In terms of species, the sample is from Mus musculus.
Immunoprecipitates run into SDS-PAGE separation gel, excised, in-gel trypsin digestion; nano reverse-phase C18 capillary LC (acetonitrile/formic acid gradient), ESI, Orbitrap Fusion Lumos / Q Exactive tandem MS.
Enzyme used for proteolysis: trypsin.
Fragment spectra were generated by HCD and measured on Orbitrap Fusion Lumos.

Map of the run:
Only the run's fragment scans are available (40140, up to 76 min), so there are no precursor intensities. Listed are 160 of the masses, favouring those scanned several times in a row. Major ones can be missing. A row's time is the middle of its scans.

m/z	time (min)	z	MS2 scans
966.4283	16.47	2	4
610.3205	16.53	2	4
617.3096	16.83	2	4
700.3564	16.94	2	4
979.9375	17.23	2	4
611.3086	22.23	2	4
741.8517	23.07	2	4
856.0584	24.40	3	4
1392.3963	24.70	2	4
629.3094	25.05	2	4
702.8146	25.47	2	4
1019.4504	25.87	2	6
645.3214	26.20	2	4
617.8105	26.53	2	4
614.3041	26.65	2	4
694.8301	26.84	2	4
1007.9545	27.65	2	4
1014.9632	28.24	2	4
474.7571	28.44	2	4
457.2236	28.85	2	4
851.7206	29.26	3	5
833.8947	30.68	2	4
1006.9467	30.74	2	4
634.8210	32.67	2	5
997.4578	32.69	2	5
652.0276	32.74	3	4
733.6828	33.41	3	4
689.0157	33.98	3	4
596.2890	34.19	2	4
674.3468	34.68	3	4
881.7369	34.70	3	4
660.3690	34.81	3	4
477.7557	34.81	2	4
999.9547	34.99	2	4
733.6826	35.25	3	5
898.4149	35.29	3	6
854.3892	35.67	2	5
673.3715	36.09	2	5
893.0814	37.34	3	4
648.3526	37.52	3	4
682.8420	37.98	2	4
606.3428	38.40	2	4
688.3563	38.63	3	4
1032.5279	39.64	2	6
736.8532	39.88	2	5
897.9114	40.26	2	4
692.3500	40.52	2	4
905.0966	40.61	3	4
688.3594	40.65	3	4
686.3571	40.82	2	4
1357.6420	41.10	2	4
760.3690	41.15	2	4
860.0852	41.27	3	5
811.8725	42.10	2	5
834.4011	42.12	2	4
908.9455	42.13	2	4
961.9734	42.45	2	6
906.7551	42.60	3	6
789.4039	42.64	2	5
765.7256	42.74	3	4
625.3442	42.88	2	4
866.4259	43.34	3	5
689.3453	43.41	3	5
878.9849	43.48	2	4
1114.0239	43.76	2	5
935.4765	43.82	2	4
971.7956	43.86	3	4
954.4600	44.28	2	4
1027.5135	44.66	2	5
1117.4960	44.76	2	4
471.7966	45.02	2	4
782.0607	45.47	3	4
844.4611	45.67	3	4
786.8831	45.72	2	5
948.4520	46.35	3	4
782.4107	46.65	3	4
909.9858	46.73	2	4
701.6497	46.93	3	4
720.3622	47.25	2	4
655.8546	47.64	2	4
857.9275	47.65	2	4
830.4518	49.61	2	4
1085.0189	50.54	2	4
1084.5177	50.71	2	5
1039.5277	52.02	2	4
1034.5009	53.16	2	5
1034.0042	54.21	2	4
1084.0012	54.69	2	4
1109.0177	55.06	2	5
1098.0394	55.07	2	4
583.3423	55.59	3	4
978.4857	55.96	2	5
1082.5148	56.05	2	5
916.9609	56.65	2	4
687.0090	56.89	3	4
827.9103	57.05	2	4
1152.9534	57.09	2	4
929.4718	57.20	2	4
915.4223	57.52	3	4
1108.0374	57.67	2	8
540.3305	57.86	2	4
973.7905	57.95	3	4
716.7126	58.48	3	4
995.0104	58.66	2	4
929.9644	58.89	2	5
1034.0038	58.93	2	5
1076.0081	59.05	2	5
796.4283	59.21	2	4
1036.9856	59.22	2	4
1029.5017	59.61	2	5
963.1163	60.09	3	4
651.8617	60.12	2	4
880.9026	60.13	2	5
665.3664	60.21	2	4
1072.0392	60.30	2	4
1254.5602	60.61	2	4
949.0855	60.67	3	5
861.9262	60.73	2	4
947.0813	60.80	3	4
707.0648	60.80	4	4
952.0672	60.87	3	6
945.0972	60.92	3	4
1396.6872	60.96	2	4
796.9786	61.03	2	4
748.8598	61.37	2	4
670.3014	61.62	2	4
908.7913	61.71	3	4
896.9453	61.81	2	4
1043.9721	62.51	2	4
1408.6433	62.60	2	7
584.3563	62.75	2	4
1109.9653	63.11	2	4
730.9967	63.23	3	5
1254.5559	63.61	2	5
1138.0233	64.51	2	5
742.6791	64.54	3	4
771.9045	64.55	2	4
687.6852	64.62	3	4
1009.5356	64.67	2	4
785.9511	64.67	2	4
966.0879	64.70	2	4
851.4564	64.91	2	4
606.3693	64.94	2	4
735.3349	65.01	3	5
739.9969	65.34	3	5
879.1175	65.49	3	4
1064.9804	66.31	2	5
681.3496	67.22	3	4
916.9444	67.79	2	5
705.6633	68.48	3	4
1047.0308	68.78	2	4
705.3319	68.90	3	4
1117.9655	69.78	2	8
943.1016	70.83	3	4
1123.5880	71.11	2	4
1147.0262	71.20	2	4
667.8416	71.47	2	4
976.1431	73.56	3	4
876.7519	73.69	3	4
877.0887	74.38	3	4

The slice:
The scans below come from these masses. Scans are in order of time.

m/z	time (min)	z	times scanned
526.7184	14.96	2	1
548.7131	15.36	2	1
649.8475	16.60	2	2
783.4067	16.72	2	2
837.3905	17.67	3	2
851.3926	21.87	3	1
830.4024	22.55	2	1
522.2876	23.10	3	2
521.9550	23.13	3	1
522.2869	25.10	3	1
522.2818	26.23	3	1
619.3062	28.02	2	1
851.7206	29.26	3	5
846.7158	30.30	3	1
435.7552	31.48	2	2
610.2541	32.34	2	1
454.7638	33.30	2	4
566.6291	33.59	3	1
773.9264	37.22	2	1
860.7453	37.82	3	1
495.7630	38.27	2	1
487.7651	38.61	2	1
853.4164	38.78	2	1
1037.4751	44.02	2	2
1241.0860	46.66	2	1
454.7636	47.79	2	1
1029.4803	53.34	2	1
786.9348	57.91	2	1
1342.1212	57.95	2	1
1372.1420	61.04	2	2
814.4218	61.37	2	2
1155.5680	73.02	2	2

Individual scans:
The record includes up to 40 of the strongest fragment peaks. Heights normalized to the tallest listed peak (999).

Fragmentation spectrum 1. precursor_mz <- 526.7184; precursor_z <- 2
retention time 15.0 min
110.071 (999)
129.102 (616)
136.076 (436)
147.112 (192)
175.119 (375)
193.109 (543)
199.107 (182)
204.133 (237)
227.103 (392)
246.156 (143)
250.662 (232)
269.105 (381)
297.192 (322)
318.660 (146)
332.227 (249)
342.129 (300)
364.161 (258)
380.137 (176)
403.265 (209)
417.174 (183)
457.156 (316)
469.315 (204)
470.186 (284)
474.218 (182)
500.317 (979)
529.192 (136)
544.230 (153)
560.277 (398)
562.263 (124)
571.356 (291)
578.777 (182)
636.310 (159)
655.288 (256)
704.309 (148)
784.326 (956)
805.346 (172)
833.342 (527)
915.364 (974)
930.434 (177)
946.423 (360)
Matches:
- HMEMYADR, 99%
What each peak is: {"imm. H": 110.071, "imm. Y": 136.076, "y1": 175.119, "b2": 269.105, "b3-H2O": 380.137, "b4": 529.192, "y5": 655.288, "y6": 784.326, "y7": 915.364}

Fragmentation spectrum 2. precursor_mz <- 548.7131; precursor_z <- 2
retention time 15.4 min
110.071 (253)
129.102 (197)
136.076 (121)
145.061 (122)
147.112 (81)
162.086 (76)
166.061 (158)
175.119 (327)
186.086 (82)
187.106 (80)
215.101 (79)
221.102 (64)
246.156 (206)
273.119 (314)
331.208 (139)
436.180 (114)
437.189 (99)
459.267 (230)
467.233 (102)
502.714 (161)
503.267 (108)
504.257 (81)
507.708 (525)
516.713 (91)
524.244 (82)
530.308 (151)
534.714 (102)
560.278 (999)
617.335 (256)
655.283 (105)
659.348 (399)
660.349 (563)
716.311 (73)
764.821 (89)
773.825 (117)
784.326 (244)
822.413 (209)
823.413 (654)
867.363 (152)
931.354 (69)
Against scan 1, this peptide measures about 43.99 Da heavier. Recurring here: scan 1's y1, y5 and y6.
Matches:
- [+27.9949]-HM[+15.9949]EMYADR, 90%
What each peak is: {"imm. H": 110.071, "imm. Y": 136.076, "b1": 166.061, "y1": 175.119, "y2-NH3": 273.119, "prec-CH4SO++": 516.713, "y4": 524.244, "y5": 655.283, "y6": 784.326, "y7-CH4SO": 867.363, "y7": 931.354}

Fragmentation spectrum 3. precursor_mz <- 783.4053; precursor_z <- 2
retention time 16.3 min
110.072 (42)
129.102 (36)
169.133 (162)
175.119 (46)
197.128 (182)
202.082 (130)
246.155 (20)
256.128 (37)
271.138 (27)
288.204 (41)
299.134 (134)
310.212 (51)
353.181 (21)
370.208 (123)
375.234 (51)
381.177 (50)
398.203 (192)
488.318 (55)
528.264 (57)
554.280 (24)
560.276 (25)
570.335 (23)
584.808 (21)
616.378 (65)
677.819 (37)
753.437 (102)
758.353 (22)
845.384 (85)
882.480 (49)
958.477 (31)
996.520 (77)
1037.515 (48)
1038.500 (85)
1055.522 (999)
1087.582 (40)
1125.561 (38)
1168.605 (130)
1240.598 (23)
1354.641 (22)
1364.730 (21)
Matches:
- SNPVIPISSSNHSAR, 99%
What each peak is: {"imm. H": 110.072, "internal PV-CO": 169.133, "y1": 175.119, "internal PV": 197.128, "b2": 202.082, "y2": 246.155, "a3": 271.138, "b3": 299.134, "internal PVI": 310.212, "a4": 370.208, "b4-NH3": 381.177, "b4": 398.203, "y10++": 528.264, "y11++": 584.808, "y7": 758.353, "y8": 845.384, "y9": 958.477, "y10-H2O": 1037.515, "y10-NH3": 1038.500, "y10": 1055.522, "y11": 1168.605, "y13": 1364.730}

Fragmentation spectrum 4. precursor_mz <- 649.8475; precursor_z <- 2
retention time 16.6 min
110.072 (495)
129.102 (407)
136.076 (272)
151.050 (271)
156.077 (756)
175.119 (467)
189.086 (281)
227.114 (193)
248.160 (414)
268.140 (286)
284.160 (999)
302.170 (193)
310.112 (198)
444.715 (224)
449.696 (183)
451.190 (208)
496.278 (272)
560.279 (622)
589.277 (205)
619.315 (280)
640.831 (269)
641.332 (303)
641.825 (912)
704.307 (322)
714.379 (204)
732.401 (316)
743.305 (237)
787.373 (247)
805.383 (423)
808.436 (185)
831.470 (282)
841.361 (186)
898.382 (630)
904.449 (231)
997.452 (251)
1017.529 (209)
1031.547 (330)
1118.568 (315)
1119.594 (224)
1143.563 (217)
Matches:
- [-17.0265]-QRAEVLQSTQR, 99%
What each peak is: {"y1": 175.119, "b2": 268.140, "b4-NH3": 451.190, "y5": 619.315, "prec-H2O++": 640.831, "prec-NH3++": 641.332, "y6": 732.401, "b7": 808.436, "y7": 831.470, "y9": 1031.547}

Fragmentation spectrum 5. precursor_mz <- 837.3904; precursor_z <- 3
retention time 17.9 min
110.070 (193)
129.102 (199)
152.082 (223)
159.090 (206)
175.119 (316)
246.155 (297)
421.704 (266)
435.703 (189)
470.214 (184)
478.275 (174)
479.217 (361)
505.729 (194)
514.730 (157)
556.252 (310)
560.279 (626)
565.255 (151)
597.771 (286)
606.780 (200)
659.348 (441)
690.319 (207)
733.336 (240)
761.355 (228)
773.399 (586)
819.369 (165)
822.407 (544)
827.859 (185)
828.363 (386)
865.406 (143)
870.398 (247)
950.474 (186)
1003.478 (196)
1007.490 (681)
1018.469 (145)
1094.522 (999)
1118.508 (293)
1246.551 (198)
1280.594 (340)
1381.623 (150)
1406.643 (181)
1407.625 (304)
Matches:
- NNYRNAHSATTWSGQYVGGAEAR, 99%
What each peak is: {"imm. H": 110.070, "imm. W": 159.090, "y1": 175.119, "y2": 246.155, "b7++": 435.703, "b8-H2O++": 470.214, "b8++": 479.217, "b9-H2O++": 505.729, "b9++": 514.730, "b10-H2O++": 556.252, "y6": 560.279, "b10++": 565.255, "b11-H2O++": 606.780, "y7": 659.348, "b6": 733.336, "y21+++": 761.355, "y8": 822.407, "b7": 870.398, "y9": 950.474, "y10": 1007.490, "y11": 1094.522, "y12": 1280.594, "y13": 1381.623}

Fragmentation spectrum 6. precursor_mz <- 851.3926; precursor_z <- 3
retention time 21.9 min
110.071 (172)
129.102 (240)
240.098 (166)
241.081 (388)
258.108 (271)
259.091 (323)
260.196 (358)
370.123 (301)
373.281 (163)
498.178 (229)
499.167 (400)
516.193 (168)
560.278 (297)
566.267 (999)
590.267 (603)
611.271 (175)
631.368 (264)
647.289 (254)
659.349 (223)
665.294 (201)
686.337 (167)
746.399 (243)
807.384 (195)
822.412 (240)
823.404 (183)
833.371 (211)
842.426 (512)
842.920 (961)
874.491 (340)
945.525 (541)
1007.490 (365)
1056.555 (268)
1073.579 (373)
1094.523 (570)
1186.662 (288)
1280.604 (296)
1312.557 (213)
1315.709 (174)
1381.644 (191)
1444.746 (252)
Matches:
- [+42.0106]-NNYRNAHSATTWSGQYVGGAEAR, 30%
What each peak is: {"imm. H": 110.071, "internal GAE-H2O": 240.098, "internal GAE": 258.108, "y6": 560.278, "b4": 590.267, "y7": 659.349, "y8": 822.412, "y10": 1007.490, "y11": 1094.523, "y12": 1280.604, "y13": 1381.644}

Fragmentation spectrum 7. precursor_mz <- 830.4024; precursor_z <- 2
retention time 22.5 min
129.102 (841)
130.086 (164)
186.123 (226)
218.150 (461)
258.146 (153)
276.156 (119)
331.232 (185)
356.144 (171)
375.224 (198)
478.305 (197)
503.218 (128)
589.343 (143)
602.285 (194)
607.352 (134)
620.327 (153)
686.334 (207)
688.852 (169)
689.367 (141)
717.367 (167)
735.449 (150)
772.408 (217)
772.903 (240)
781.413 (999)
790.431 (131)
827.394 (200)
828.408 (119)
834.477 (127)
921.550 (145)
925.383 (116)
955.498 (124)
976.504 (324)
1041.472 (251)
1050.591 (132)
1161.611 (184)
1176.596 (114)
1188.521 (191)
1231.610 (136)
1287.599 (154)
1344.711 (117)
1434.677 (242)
Matches:
- KGS[+79.9663]EQESVKEFLAK, 95%
What each peak is: {"y1-H2O": 129.102, "y1-NH3": 130.086, "b2": 186.123, "y2": 218.150, "internal KE": 258.146, "y3": 331.232, "y4": 478.305, "y5-H2O": 589.343, "y5": 607.352, "y12-H3PO4++": 688.852, "y13-H3PO4++": 717.367, "y6": 735.449, "prec-H3PO4++": 781.413, "b8-H3PO4": 827.394, "y8": 921.550, "b8": 925.383, "b9-H3PO4": 955.498, "y9": 1050.591, "y10-NH3": 1161.611, "b11-H3PO4": 1231.610, "b12-H3PO4": 1344.711}

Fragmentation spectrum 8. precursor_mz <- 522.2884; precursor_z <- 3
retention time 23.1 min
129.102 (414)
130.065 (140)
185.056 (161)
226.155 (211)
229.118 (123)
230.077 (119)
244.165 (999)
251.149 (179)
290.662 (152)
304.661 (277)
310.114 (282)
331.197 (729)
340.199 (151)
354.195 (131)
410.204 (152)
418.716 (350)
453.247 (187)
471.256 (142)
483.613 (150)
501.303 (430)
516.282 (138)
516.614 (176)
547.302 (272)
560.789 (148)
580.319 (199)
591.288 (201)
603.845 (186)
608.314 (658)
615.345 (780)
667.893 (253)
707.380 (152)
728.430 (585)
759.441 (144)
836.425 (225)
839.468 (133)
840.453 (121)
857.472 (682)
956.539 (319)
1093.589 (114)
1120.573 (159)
Matches:
- DNKLHVEINGISPK at M+1, 99%
What each peak is: {"y1-H2O": 129.102, "y2-H2O": 226.155, "internal VE": 229.118, "b2": 230.077, "y2": 244.165, "internal LH": 251.149, "b5++": 304.661, "y3": 331.197, "b6++": 354.195, "b7-NH3++": 410.204, "b7++": 418.716, "b4-H2O": 453.247, "b4": 471.256, "y13+++": 483.613, "y5": 501.303, "prec-NH3+++": 516.282, "prec-NH3+++ isotope": 516.614, "y10++": 547.302, "b10++": 560.789, "a5": 580.319, "b5-NH3": 591.288, "y11++": 603.845, "b5": 608.314, "y6": 615.345, "y12++": 667.893, "b6": 707.380, "y7": 728.430, "b7": 836.425, "y8-H2O": 839.468, "y8": 857.472, "y9": 956.539, "y10": 1093.589, "b10": 1120.573}

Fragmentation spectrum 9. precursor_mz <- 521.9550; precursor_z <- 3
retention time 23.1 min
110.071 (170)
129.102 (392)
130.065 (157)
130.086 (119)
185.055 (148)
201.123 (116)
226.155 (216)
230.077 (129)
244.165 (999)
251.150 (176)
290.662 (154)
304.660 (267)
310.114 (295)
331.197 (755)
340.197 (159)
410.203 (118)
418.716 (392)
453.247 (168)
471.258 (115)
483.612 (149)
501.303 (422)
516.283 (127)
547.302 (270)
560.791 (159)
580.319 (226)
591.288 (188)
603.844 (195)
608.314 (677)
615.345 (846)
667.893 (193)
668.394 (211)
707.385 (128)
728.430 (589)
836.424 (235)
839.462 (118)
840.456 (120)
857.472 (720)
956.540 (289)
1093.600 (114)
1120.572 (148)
Matches:
- DNKLHVEINGISPK, 99%
What each peak is: {"imm. H": 110.071, "y1-H2O": 129.102, "y1-NH3": 130.086, "internal IS": 201.123, "y2-H2O": 226.155, "b2": 230.077, "y2": 244.165, "internal LH": 251.150, "b5++": 304.660, "y3": 331.197, "b7-NH3++": 410.203, "b7++": 418.716, "b4-H2O": 453.247, "b4": 471.258, "y13+++": 483.612, "y5": 501.303, "prec-NH3+++": 516.283, "y10++": 547.302, "b10++": 560.791, "a5": 580.319, "b5-NH3": 591.288, "y11++": 603.844, "b5": 608.314, "y6": 615.345, "y12++": 667.893, "y12++ isotope": 668.394, "b6": 707.385, "y7": 728.430, "b7": 836.424, "y8-H2O": 839.462, "y8": 857.472, "y9": 956.540, "y10": 1093.600, "b10": 1120.572}

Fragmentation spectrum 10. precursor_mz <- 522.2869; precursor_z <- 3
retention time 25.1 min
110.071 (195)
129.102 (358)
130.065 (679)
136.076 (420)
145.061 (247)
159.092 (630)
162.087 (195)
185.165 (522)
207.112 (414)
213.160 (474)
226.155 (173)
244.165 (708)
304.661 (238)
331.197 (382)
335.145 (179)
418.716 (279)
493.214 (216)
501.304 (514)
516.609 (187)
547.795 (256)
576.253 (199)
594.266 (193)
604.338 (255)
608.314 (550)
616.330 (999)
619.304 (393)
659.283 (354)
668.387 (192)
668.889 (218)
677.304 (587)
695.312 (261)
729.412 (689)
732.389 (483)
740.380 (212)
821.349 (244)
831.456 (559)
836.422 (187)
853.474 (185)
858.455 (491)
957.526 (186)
Against scan 9, this peptide measures about 1.00 Da heavier. Recurring here: that scan's b5, b5++, b7, b7++, y2, y3 and y5. Moved by the same mass, divided by the ion's charge: scan 9's y6 to 616.330, y7 to 729.412, y8 to 858.455, y9 to 957.526, y10++ to 547.795.
Matches:
- DNKLHVEIN[+0.9840]GISPK, 90%
What each peak is: {"imm. H": 110.071, "y1-H2O": 129.102, "y2-H2O": 226.155, "y2": 244.165, "b5++": 304.661, "y3": 331.197, "b7++": 418.716, "y5": 501.304, "prec-NH3+++": 516.609, "y10++": 547.795, "y11++": 604.338, "b5": 608.314, "y6": 616.330, "y12++": 668.387, "y12++ isotope": 668.889, "y7": 729.412, "b7": 836.422, "y8": 858.455, "y9": 957.526}

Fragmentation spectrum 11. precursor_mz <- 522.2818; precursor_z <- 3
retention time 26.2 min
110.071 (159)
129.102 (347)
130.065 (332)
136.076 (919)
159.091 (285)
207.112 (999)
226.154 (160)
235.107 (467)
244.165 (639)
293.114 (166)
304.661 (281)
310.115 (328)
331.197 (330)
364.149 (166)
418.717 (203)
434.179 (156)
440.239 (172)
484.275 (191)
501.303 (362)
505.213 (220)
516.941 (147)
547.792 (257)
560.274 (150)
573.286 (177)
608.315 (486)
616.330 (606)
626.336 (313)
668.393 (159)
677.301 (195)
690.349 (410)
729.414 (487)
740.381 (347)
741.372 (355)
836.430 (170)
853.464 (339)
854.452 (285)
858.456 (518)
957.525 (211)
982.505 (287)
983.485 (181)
The same precursor as scan 10. Shared peaks include scan 10's y2, y3, y5, y6, y7, y8, y9 and y10++.
Matches:
- DNKLHVEIN[+0.9840]GISPK, 99%
What each peak is: {"imm. H": 110.071, "y1-H2O": 129.102, "y2-H2O": 226.154, "y2": 244.165, "b5++": 304.661, "y3": 331.197, "b7++": 418.717, "y5-NH3": 484.275, "y5": 501.303, "y10++": 547.792, "b5": 608.315, "y6": 616.330, "y7": 729.414, "b7": 836.430, "y8": 858.456, "y9": 957.525}

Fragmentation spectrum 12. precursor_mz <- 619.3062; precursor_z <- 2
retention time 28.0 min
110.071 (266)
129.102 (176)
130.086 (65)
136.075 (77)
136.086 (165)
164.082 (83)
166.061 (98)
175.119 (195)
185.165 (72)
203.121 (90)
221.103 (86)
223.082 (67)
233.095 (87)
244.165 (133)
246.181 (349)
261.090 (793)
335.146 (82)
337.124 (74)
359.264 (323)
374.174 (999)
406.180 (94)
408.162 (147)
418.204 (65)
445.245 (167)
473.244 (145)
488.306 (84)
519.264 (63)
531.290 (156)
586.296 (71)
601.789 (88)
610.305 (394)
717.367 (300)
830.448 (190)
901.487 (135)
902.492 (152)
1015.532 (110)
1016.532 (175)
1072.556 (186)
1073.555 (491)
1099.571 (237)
Matches:
- [+27.9949]-HGNALWLNER, 90%
What each peak is: {"imm. H": 110.071, "b1": 166.061, "y1": 175.119, "b2": 223.082, "b3": 337.124, "b4": 408.162, "y3": 418.204, "y4": 531.290, "prec-H2O++": 610.305, "y5": 717.367, "y6": 830.448, "y7": 901.487, "y7 isotope": 902.492, "y8": 1015.532, "y9": 1072.556}

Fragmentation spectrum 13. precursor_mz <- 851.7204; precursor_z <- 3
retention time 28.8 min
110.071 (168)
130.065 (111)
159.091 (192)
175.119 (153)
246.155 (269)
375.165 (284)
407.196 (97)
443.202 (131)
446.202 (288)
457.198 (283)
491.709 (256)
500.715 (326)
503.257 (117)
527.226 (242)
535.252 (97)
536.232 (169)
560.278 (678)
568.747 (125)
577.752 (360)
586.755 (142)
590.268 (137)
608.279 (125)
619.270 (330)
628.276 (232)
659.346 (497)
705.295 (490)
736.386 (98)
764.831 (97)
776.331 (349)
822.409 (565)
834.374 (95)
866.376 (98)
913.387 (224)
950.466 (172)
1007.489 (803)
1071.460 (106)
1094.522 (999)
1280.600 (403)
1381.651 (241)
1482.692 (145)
Compared with scan 5, this peptide measures about 42.99 Da heavier. Shared peaks include that scan's y6, y7, y8, y9, y10, y11, y12 and y13. Moved by the same mass, divided by the ion's charge: scan 5's b6 to 776.331, b7 to 913.387, b7++ to 457.198, b8++ to 500.715, b9++ to 536.232.
Matches:
- [+43.0058]-NNYRNAHSATTWSGQYVGGAEAR, 85%
What each peak is: {"imm. H": 110.071, "imm. W": 159.091, "y1": 175.119, "y2": 246.155, "internal TWS": 375.165, "b7++": 457.198, "b8-H2O++": 491.709, "b8++": 500.715, "y5": 503.257, "b9-H2O++": 527.226, "b9++": 536.232, "y6": 560.278, "b10-H2O++": 577.752, "b10++": 586.755, "b11-H2O++": 628.276, "y7": 659.346, "b5": 705.295, "b13-H2O++": 764.831, "b6": 776.331, "y8": 822.409, "b15++": 866.376, "b7": 913.387, "y9": 950.466, "y10": 1007.489, "b9": 1071.460, "y11": 1094.522, "y12": 1280.600, "y13": 1381.651, "y14": 1482.692}

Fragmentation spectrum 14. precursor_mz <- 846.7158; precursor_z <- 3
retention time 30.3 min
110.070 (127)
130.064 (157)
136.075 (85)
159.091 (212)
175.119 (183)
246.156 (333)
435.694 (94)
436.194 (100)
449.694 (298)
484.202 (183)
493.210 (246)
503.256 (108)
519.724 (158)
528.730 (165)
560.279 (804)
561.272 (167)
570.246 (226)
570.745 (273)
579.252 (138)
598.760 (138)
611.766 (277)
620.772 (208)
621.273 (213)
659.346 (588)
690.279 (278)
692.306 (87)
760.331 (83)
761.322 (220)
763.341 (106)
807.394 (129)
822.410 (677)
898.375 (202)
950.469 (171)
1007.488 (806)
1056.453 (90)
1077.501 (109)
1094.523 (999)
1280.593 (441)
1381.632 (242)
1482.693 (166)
Relative to scan 5, this peptide measures about 27.98 Da heavier. Shared peaks include that scan's y6, y7, y8, y9, y10, y11, y12 and y13. Moved by the same mass, divided by the ion's charge: scan 5's b6 to 761.322, b7 to 898.375, b7++ to 449.694, b8++ to 493.210, b9++ to 528.730.
Matches:
- [+27.9949]-NNYRNAHSATTWSGQYVGGAEAR, 85%
What each peak is: {"imm. H": 110.070, "imm. Y": 136.075, "imm. W": 159.091, "y1": 175.119, "y2": 246.156, "b7++": 449.694, "b8-H2O++": 484.202, "b8++": 493.210, "y5": 503.256, "b9-H2O++": 519.724, "b9++": 528.730, "y6": 560.279, "b10-H2O++": 570.246, "b10-NH3++": 570.745, "b10++": 579.252, "b11-H2O++": 620.772, "b11-NH3++": 621.273, "y7": 659.346, "b6": 761.322, "y8": 822.410, "b7": 898.375, "y9": 950.469, "y10": 1007.488, "b9": 1056.453, "y11-NH3": 1077.501, "y11": 1094.523, "y12": 1280.593, "y13": 1381.632, "y14": 1482.693}

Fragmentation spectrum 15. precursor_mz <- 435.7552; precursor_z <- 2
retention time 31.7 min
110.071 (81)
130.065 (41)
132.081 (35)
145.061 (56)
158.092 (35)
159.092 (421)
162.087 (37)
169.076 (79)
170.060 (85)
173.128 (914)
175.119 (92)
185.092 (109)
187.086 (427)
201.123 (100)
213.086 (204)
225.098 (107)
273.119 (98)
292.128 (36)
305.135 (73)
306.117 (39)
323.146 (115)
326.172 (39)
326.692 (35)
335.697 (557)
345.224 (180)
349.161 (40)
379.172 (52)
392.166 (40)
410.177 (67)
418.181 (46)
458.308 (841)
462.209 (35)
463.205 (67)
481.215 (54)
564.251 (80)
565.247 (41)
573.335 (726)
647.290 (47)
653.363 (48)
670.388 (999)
Matches:
- SLPDLGLR, 99%
What each peak is: {"y1-NH3": 158.092, "a2": 173.128, "y1": 175.119, "internal PD-CO": 185.092, "b2": 201.123, "internal PD": 213.086, "internal LPD": 326.172, "y6-H2O++": 326.692, "y6++": 335.697, "y3": 345.224, "y4": 458.308, "y5": 573.335, "y6-NH3": 653.363, "y6": 670.388}

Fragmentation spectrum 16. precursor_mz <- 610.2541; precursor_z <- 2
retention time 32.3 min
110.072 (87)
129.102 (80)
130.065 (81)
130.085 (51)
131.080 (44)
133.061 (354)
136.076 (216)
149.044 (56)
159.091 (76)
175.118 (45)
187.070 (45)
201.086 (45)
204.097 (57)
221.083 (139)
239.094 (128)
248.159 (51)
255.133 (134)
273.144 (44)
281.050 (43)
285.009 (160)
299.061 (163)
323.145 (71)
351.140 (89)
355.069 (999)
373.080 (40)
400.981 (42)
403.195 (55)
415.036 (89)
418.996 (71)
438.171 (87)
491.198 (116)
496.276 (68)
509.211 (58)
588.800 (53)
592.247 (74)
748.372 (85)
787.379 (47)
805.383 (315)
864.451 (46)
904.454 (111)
Matches:
- SAYNSYSWGAN, 60%
What each peak is: {"a2": 131.080, "y1": 133.061, "imm. Y": 136.076, "imm. W": 159.091, "y2-NH3": 187.070, "y2": 204.097}

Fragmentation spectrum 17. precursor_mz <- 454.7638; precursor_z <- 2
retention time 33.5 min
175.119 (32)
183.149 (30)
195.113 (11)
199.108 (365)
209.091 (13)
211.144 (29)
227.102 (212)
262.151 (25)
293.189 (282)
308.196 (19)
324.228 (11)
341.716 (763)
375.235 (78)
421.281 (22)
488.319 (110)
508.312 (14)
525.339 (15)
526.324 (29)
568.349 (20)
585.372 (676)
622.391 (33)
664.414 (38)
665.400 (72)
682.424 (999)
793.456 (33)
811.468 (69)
Matches:
- PEPPLLSR, 99%
What each peak is: {"y1": 175.119, "internal PL-CO": 183.149, "internal PP": 195.113, "a2": 199.108, "b2-H2O": 209.091, "internal PL": 211.144, "b2": 227.102, "y2": 262.151, "y5++": 293.189, "internal PPL": 308.196, "internal PLL": 324.228, "y6++": 341.716, "y3": 375.235, "internal PPLL": 421.281, "y4": 488.319, "internal PPLLS": 508.312, "y5-NH3": 568.349, "y5": 585.372, "y6-H2O": 664.414, "y6-NH3": 665.400, "y6": 682.424, "y7-H2O": 793.456, "y7": 811.468}

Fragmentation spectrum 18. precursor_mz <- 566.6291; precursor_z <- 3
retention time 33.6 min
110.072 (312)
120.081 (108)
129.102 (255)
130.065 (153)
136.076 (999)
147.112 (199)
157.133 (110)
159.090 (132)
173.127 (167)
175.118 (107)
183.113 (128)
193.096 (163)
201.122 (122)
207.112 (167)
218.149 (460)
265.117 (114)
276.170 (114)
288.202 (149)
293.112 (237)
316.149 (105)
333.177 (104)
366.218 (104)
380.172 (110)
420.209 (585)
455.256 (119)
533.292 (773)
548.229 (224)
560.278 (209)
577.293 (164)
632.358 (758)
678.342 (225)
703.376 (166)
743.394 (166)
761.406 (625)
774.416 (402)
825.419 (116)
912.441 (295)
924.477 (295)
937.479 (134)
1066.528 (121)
Matches:
- FKQVAEAYEVLSDAK, 99%
What each peak is: {"imm. F": 120.081, "y1-H2O": 129.102, "imm. Y": 136.076, "y1": 147.112, "y2-NH3": 201.122, "y2": 218.149, "internal YE-CO": 265.117, "b2": 276.170, "internal YE": 293.112, "y3-NH3": 316.149, "y3": 333.177, "y4": 420.209, "y5": 533.292, "y6": 632.358, "b6": 703.376, "y7-H2O": 743.394, "y7": 761.406, "b7": 774.416, "y8": 924.477, "b8": 937.479, "b9": 1066.528}

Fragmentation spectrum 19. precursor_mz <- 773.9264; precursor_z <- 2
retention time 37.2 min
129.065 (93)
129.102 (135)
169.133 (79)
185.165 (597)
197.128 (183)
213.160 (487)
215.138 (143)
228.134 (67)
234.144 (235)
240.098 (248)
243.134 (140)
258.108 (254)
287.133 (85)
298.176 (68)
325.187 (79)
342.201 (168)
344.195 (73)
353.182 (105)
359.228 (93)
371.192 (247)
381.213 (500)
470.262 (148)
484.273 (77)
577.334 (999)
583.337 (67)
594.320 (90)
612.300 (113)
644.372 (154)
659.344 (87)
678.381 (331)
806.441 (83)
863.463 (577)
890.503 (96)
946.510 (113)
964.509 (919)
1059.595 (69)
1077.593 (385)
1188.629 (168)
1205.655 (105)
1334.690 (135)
Matches:
- VLEQLTGQTPVFSK, 99%
What each peak is: {"y1-H2O": 129.102, "internal PV-CO": 169.133, "a2": 185.165, "internal PV": 197.128, "b2": 213.160, "internal LT": 215.138, "y2": 234.144, "internal EQ-H2O": 240.098, "internal LE": 243.134, "internal EQ": 258.108, "internal TGQ": 287.133, "internal TPV": 298.176, "b3": 342.201, "internal PVF": 344.195, "internal LEQ-H2O": 353.182, "internal LEQ": 371.192, "y3": 381.213, "b4": 470.262, "internal LEQL": 484.273, "y5": 577.334, "y11-H2O++": 594.320, "y12-NH3++": 659.344, "y6": 678.381, "y7": 806.441, "y8": 863.463, "y9": 964.509, "y10": 1077.593, "y11-NH3": 1188.629, "y11": 1205.655, "y12": 1334.690}

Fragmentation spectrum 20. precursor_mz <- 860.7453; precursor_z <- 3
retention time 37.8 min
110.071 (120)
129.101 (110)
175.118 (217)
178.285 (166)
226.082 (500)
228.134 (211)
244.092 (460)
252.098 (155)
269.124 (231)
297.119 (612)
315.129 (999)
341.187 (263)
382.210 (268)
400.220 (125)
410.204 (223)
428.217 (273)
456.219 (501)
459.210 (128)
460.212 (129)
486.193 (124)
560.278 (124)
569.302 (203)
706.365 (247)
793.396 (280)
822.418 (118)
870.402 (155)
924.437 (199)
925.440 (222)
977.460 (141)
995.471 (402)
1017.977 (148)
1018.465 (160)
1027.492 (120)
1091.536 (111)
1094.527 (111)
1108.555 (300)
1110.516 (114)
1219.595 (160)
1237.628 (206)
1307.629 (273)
Matches: unknown

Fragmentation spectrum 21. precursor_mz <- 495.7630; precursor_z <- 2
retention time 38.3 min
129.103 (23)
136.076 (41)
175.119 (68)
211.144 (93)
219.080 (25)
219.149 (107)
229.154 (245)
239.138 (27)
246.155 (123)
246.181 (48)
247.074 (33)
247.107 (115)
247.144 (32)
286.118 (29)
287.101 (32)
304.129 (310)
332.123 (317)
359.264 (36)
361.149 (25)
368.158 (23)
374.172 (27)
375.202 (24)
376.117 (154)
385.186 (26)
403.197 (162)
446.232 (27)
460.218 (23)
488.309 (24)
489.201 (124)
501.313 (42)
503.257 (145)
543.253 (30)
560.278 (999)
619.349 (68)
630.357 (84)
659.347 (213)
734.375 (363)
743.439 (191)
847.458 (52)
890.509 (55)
Matches:
- [+42.0106]-TIDMELVK, 85%
What each peak is: {"y1-H2O": 129.103, "a2": 229.154, "b2-H2O": 239.138, "y2": 246.181, "y3": 359.264, "y4": 488.309, "y5": 619.349, "y6": 734.375, "y7": 847.458}

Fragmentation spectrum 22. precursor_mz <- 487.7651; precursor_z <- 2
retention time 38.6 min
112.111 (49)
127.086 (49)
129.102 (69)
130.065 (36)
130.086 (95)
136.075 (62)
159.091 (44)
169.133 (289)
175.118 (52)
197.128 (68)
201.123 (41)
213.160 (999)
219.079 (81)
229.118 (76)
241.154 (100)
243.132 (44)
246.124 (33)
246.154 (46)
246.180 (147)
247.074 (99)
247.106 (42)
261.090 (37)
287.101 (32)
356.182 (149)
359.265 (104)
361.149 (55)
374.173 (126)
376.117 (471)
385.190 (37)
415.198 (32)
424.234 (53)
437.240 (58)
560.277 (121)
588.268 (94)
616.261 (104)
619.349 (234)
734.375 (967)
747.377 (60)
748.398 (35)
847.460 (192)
Against scan 21, the neutral mass is about 16.00 Da lighter. Shared peaks include scan 21's y2, y3, y5, y6 and y7.
Matches:
- [+26.0157]-TIDMELVK, 85%
What each peak is: {"y1-H2O": 129.102, "y1-NH3": 130.086, "internal ID-CO": 201.123, "a2": 213.160, "internal DM-CO": 219.079, "internal ID": 229.118, "b2": 241.154, "internal EL": 243.132, "y2": 246.180, "internal DM": 247.074, "internal ME": 261.090, "b3": 356.182, "y3": 359.265, "internal MEL": 374.173, "internal DME": 376.117, "y7++": 424.234, "a5": 588.268, "b5": 616.261, "y5": 619.349, "y6": 734.375, "y7": 847.460}

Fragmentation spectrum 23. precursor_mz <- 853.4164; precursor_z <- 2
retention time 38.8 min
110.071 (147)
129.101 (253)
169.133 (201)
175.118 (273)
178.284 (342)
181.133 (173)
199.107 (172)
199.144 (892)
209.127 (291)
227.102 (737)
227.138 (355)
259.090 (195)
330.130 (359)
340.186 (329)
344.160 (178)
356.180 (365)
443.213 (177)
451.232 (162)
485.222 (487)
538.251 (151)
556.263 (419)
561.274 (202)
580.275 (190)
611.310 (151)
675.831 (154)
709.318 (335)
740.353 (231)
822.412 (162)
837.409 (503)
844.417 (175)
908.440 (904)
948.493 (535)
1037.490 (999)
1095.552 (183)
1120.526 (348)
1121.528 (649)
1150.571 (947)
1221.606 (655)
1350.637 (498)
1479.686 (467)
Matches:
- [+42.0106]-ALEEALEAKEEFER, 85%
What each peak is: {"y1": 175.118, "a2": 199.144, "b2-H2O": 209.127, "b2": 227.138, "internal EE": 259.090, "internal EEA": 330.130, "b3": 356.180, "internal LEEA": 443.213, "y3": 451.232, "b4": 485.222, "b5-H2O": 538.251, "b5": 556.263, "y4": 580.275, "y10++": 611.310, "y11++": 675.831, "y5": 709.318, "y12++": 740.353, "y6": 837.409, "prec-H2O++": 844.417, "y7": 908.440, "y8": 1037.490, "y9": 1150.571, "y10": 1221.606, "y11": 1350.637, "y12": 1479.686}

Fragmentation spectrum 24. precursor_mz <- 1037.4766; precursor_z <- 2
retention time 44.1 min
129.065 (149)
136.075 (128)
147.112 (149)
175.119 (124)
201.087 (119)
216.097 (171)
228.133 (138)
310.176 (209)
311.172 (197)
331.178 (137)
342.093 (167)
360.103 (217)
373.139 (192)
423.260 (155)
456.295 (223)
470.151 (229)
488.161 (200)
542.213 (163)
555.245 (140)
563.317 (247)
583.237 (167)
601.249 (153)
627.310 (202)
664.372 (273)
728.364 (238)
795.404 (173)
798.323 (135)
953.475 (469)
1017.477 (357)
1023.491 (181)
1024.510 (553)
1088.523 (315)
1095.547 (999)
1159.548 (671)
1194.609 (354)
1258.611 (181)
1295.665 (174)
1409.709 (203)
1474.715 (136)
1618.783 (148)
Matches:
- GAEDDLNTVAAGTMTGM[+15.9949]LYK, 99%
What each peak is: {"b2": 129.065, "imm. Y": 136.075, "y1": 147.112, "internal AE": 201.087, "internal NT": 216.097, "internal LN": 228.133, "y2": 310.176, "internal EDD-H2O": 342.093, "internal EDD": 360.103, "b4": 373.139, "y3": 423.260, "b5-H2O": 470.151, "b5": 488.161, "y5-CH4SO": 563.317, "b6-H2O": 583.237, "b6": 601.249, "y5": 627.310, "y6": 728.364, "y7-CH4SO": 795.404, "b8-H2O": 798.323, "y9-CH4SO": 953.475, "y9": 1017.477, "y10-CH4SO": 1024.510, "y10": 1088.523, "y11-CH4SO": 1095.547, "y11": 1159.548, "y12": 1258.611, "y13-CH4SO": 1295.665, "y14-CH4SO": 1409.709}

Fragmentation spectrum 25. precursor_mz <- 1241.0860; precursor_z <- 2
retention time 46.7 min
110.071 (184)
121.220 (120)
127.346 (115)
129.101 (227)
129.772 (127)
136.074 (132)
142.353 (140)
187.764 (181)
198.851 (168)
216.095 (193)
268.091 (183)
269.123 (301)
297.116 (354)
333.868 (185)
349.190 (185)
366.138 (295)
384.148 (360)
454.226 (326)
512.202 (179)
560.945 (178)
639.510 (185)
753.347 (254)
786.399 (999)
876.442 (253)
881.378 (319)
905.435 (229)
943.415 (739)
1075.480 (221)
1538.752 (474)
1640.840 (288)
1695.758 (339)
Matches:
- QGGASQ[-17.0265]SDKTPEELFHPLGADSQV, 20%
- Q[-17.0265]GGASQSDKTPEELFHPLGADSQV, 15%
What each peak is (first sequence): {"imm. H": 110.071, "b4-NH3": 297.116, "b5-NH3": 384.148, "internal PLGAD": 454.226, "b6": 512.202, "y8": 786.399, "y9-H2O": 905.435, "b10": 943.415, "y14": 1538.752, "b16": 1695.758}

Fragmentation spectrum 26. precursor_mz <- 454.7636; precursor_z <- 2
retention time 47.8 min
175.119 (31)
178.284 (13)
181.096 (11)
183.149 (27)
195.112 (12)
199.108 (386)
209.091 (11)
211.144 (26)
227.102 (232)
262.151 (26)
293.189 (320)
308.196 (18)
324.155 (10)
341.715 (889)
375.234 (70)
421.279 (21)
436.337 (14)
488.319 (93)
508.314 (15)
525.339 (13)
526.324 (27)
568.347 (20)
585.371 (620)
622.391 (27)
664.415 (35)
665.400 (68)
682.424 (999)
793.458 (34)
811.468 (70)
Same precursor as scan 17, but 14 min later. The peaks in common include scan 17's y2, y3, y4, y5, y5++, y6, y6++ and y7.
Matches:
- PEPPLLSR, 99%
What each peak is: {"y1": 175.119, "internal PL-CO": 183.149, "internal PP": 195.112, "a2": 199.108, "b2-H2O": 209.091, "internal PL": 211.144, "b2": 227.102, "y2": 262.151, "y5++": 293.189, "internal PPL": 308.196, "b3": 324.155, "y6++": 341.715, "y3": 375.234, "internal PPLL": 421.279, "y4": 488.319, "internal PPLLS": 508.314, "y5-NH3": 568.347, "y5": 585.371, "y6-H2O": 664.415, "y6-NH3": 665.400, "y6": 682.424, "y7-H2O": 793.458, "y7": 811.468}

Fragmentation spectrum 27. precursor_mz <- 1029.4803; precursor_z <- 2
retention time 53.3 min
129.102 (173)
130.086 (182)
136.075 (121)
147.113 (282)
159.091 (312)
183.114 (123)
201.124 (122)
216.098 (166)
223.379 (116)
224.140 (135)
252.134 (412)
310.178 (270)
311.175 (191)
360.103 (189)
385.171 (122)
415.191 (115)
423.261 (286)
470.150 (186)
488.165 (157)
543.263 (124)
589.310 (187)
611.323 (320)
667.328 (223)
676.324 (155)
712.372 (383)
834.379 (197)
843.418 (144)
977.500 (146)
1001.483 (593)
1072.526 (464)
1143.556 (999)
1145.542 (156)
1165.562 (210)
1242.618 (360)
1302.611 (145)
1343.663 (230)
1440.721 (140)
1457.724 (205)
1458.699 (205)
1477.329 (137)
Against scan 24, the neutral mass is about 15.99 Da lighter. Recurring here: scan 24's b5, y1, y2 and y3. Shifted by that mass: that scan's y5 to 611.323, y6 to 712.372, y9 to 1001.483, y10 to 1072.526, y11 to 1143.556.
Matches:
- GAEDDLNTVAAGTMTGMLYK, 99%
What each peak is: {"y1-H2O": 129.102, "y1-NH3": 130.086, "imm. Y": 136.075, "y1": 147.113, "internal TV-H2O": 183.114, "internal TV": 201.124, "internal NT": 216.098, "y2": 310.178, "internal EDD": 360.103, "y3": 423.261, "b5-H2O": 470.150, "b5": 488.165, "y5": 611.323, "y6": 712.372, "y7": 843.418, "y9": 1001.483, "y10": 1072.526, "y11": 1143.556, "y12": 1242.618, "y13": 1343.663, "y14": 1457.724}

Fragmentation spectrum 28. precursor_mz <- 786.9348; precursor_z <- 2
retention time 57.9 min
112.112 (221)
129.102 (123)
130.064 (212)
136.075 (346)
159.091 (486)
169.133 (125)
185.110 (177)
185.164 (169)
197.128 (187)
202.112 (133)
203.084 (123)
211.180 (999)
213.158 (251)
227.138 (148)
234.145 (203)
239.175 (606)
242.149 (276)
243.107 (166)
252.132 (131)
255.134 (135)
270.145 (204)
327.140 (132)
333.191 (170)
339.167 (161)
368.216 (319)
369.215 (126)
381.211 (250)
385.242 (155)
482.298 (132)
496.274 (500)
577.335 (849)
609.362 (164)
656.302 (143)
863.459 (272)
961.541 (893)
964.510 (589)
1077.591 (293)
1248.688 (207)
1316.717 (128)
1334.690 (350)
Against scan 19, this peptide measures about 26.02 Da heavier. Recurring here: scan 19's y2, y3, y5, y8, y9, y10 and y12. Shifted by that mass: scan 19's b2 to 239.175, b3 to 368.216, b4 to 496.274.
Matches:
- [+26.0157]-VLEQLTGQTPVFSK, 85%
What each peak is: {"y1-H2O": 129.102, "internal PV-CO": 169.133, "internal PV": 197.128, "a2": 211.180, "y2": 234.145, "b2": 239.175, "internal QL": 242.149, "b3": 368.216, "y3": 381.211, "b4": 496.274, "y5": 577.335, "b5": 609.362, "y8": 863.459, "y9": 964.510, "y10": 1077.591, "y12": 1334.690}

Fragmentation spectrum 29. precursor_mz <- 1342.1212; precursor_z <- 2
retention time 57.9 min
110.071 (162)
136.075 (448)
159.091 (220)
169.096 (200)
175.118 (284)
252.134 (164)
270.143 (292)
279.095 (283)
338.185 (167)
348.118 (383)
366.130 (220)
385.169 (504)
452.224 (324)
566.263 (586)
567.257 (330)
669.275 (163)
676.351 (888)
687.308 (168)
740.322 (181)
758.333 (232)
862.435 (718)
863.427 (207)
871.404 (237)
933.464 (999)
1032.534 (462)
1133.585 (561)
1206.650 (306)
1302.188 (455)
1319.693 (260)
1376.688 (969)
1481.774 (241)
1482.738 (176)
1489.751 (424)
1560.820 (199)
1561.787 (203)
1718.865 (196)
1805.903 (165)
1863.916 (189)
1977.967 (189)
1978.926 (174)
Matches: no peptide assigned

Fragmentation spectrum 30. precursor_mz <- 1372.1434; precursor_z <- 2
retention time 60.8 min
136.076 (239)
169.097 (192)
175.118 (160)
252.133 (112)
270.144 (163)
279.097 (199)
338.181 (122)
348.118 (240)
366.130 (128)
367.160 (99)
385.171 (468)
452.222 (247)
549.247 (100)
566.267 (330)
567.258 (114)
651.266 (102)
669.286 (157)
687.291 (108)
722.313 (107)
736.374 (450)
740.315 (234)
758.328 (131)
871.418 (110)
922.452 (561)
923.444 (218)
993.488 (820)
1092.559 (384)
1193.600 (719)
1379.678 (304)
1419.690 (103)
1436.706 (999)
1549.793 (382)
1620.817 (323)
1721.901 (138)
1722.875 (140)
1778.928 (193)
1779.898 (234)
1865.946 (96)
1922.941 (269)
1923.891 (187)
Matches:
- YDSAPATDGSGTALGWTVAWK[+42.0106]NNYR, 90%
What each peak is: {"imm. Y": 136.076, "internal AP": 169.097, "y1": 175.118, "internal PAT-H2O": 252.133, "internal PAT": 270.144, "b2": 279.097, "y2": 338.181, "b3-H2O": 348.118, "b3": 366.130, "internal PATD": 385.171, "y3": 452.222, "y4-NH3": 549.247, "y4": 566.267, "y5": 736.374, "y6": 922.452, "y7": 993.488, "y8": 1092.559, "y9": 1193.600, "y10": 1379.678, "y11-NH3": 1419.690, "y11": 1436.706, "y12": 1549.793, "y13": 1620.817, "y16": 1865.946, "y17": 1922.941}

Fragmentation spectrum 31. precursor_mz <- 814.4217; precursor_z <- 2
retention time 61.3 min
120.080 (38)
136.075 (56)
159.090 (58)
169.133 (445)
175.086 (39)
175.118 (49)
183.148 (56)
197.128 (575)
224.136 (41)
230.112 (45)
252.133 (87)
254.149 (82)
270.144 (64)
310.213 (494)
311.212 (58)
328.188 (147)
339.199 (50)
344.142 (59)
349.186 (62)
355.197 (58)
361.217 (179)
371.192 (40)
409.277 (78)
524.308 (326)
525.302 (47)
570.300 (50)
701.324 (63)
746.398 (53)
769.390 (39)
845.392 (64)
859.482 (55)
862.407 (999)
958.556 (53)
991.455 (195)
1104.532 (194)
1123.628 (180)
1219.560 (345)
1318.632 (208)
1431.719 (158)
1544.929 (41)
Matches:
- [+26.0157]-AVLVDLEPGTMDSVR, 85%
What each peak is: {"a2": 169.133, "y1": 175.118, "b2": 197.128, "b3": 310.213, "internal LVD": 328.188, "y3": 361.217, "b4": 409.277, "b5": 524.308, "y8-NH3": 845.392, "y8": 862.407, "y9": 991.455, "y10": 1104.532, "y11": 1219.560, "y12": 1318.632, "y13": 1431.719}

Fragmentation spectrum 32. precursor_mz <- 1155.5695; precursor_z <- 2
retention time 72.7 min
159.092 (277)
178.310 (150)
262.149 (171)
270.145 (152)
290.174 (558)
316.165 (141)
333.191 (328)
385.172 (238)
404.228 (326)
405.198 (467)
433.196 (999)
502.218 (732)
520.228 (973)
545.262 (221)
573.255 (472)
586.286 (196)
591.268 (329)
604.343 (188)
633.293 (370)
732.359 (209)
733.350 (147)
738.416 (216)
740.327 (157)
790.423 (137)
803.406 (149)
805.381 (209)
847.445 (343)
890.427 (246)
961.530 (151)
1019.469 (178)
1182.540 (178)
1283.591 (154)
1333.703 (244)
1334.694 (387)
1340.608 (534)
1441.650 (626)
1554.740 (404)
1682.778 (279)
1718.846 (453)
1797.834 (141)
Matches:
- RYDSAPATDGSGTALGWTVAWK, 90%
What each peak is: {"imm. W": 159.092, "y2-NH3": 316.165, "y2": 333.191, "y3": 404.228, "y5": 604.343, "y6": 790.423, "y7": 847.445}

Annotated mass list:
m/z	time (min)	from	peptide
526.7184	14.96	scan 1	HMEMYADR
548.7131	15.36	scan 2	[+27.9949]-HM[+15.9949]EMYADR
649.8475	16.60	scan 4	[-17.0265]-QRAEVLQSTQR
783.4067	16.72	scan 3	SNPVIPISSSNHSAR
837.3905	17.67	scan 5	NNYRNAHSATTWSGQYVGGAEAR
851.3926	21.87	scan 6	[+42.0106]-NNYRNAHSATTWSGQYVGGAEAR (only a guess)
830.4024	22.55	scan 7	KGS[+79.9663]EQESVKEFLAK
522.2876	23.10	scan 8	DNKLHVEINGISPK at M+1
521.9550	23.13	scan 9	DNKLHVEINGISPK
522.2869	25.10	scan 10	DNKLHVEIN[+0.9840]GISPK
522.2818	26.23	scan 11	DNKLHVEIN[+0.9840]GISPK
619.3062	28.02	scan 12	[+27.9949]-HGNALWLNER
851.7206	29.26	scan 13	[+43.0058]-NNYRNAHSATTWSGQYVGGAEAR
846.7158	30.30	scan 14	[+27.9949]-NNYRNAHSATTWSGQYVGGAEAR
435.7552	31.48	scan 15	SLPDLGLR
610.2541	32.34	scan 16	SAYNSYSWGAN (uncertain)
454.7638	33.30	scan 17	PEPPLLSR
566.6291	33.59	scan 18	FKQVAEAYEVLSDAK
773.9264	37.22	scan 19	VLEQLTGQTPVFSK
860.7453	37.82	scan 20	unknown
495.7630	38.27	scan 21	[+42.0106]-TIDMELVK
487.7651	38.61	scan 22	[+26.0157]-TIDMELVK
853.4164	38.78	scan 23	[+42.0106]-ALEEALEAKEEFER
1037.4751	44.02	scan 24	GAEDDLNTVAAGTMTGM[+15.9949]LYK
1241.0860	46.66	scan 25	QGGASQ[-17.0265]SDKTPEELFHPLGADSQV (only a guess)
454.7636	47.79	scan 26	PEPPLLSR
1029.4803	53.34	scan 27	GAEDDLNTVAAGTMTGMLYK
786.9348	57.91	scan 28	[+26.0157]-VLEQLTGQTPVFSK
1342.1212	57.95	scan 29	unknown
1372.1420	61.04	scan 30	YDSAPATDGSGTALGWTVAWK[+42.0106]NNYR
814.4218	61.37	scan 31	[+26.0157]-AVLVDLEPGTMDSVR
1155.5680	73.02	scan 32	RYDSAPATDGSGTALGWTVAWK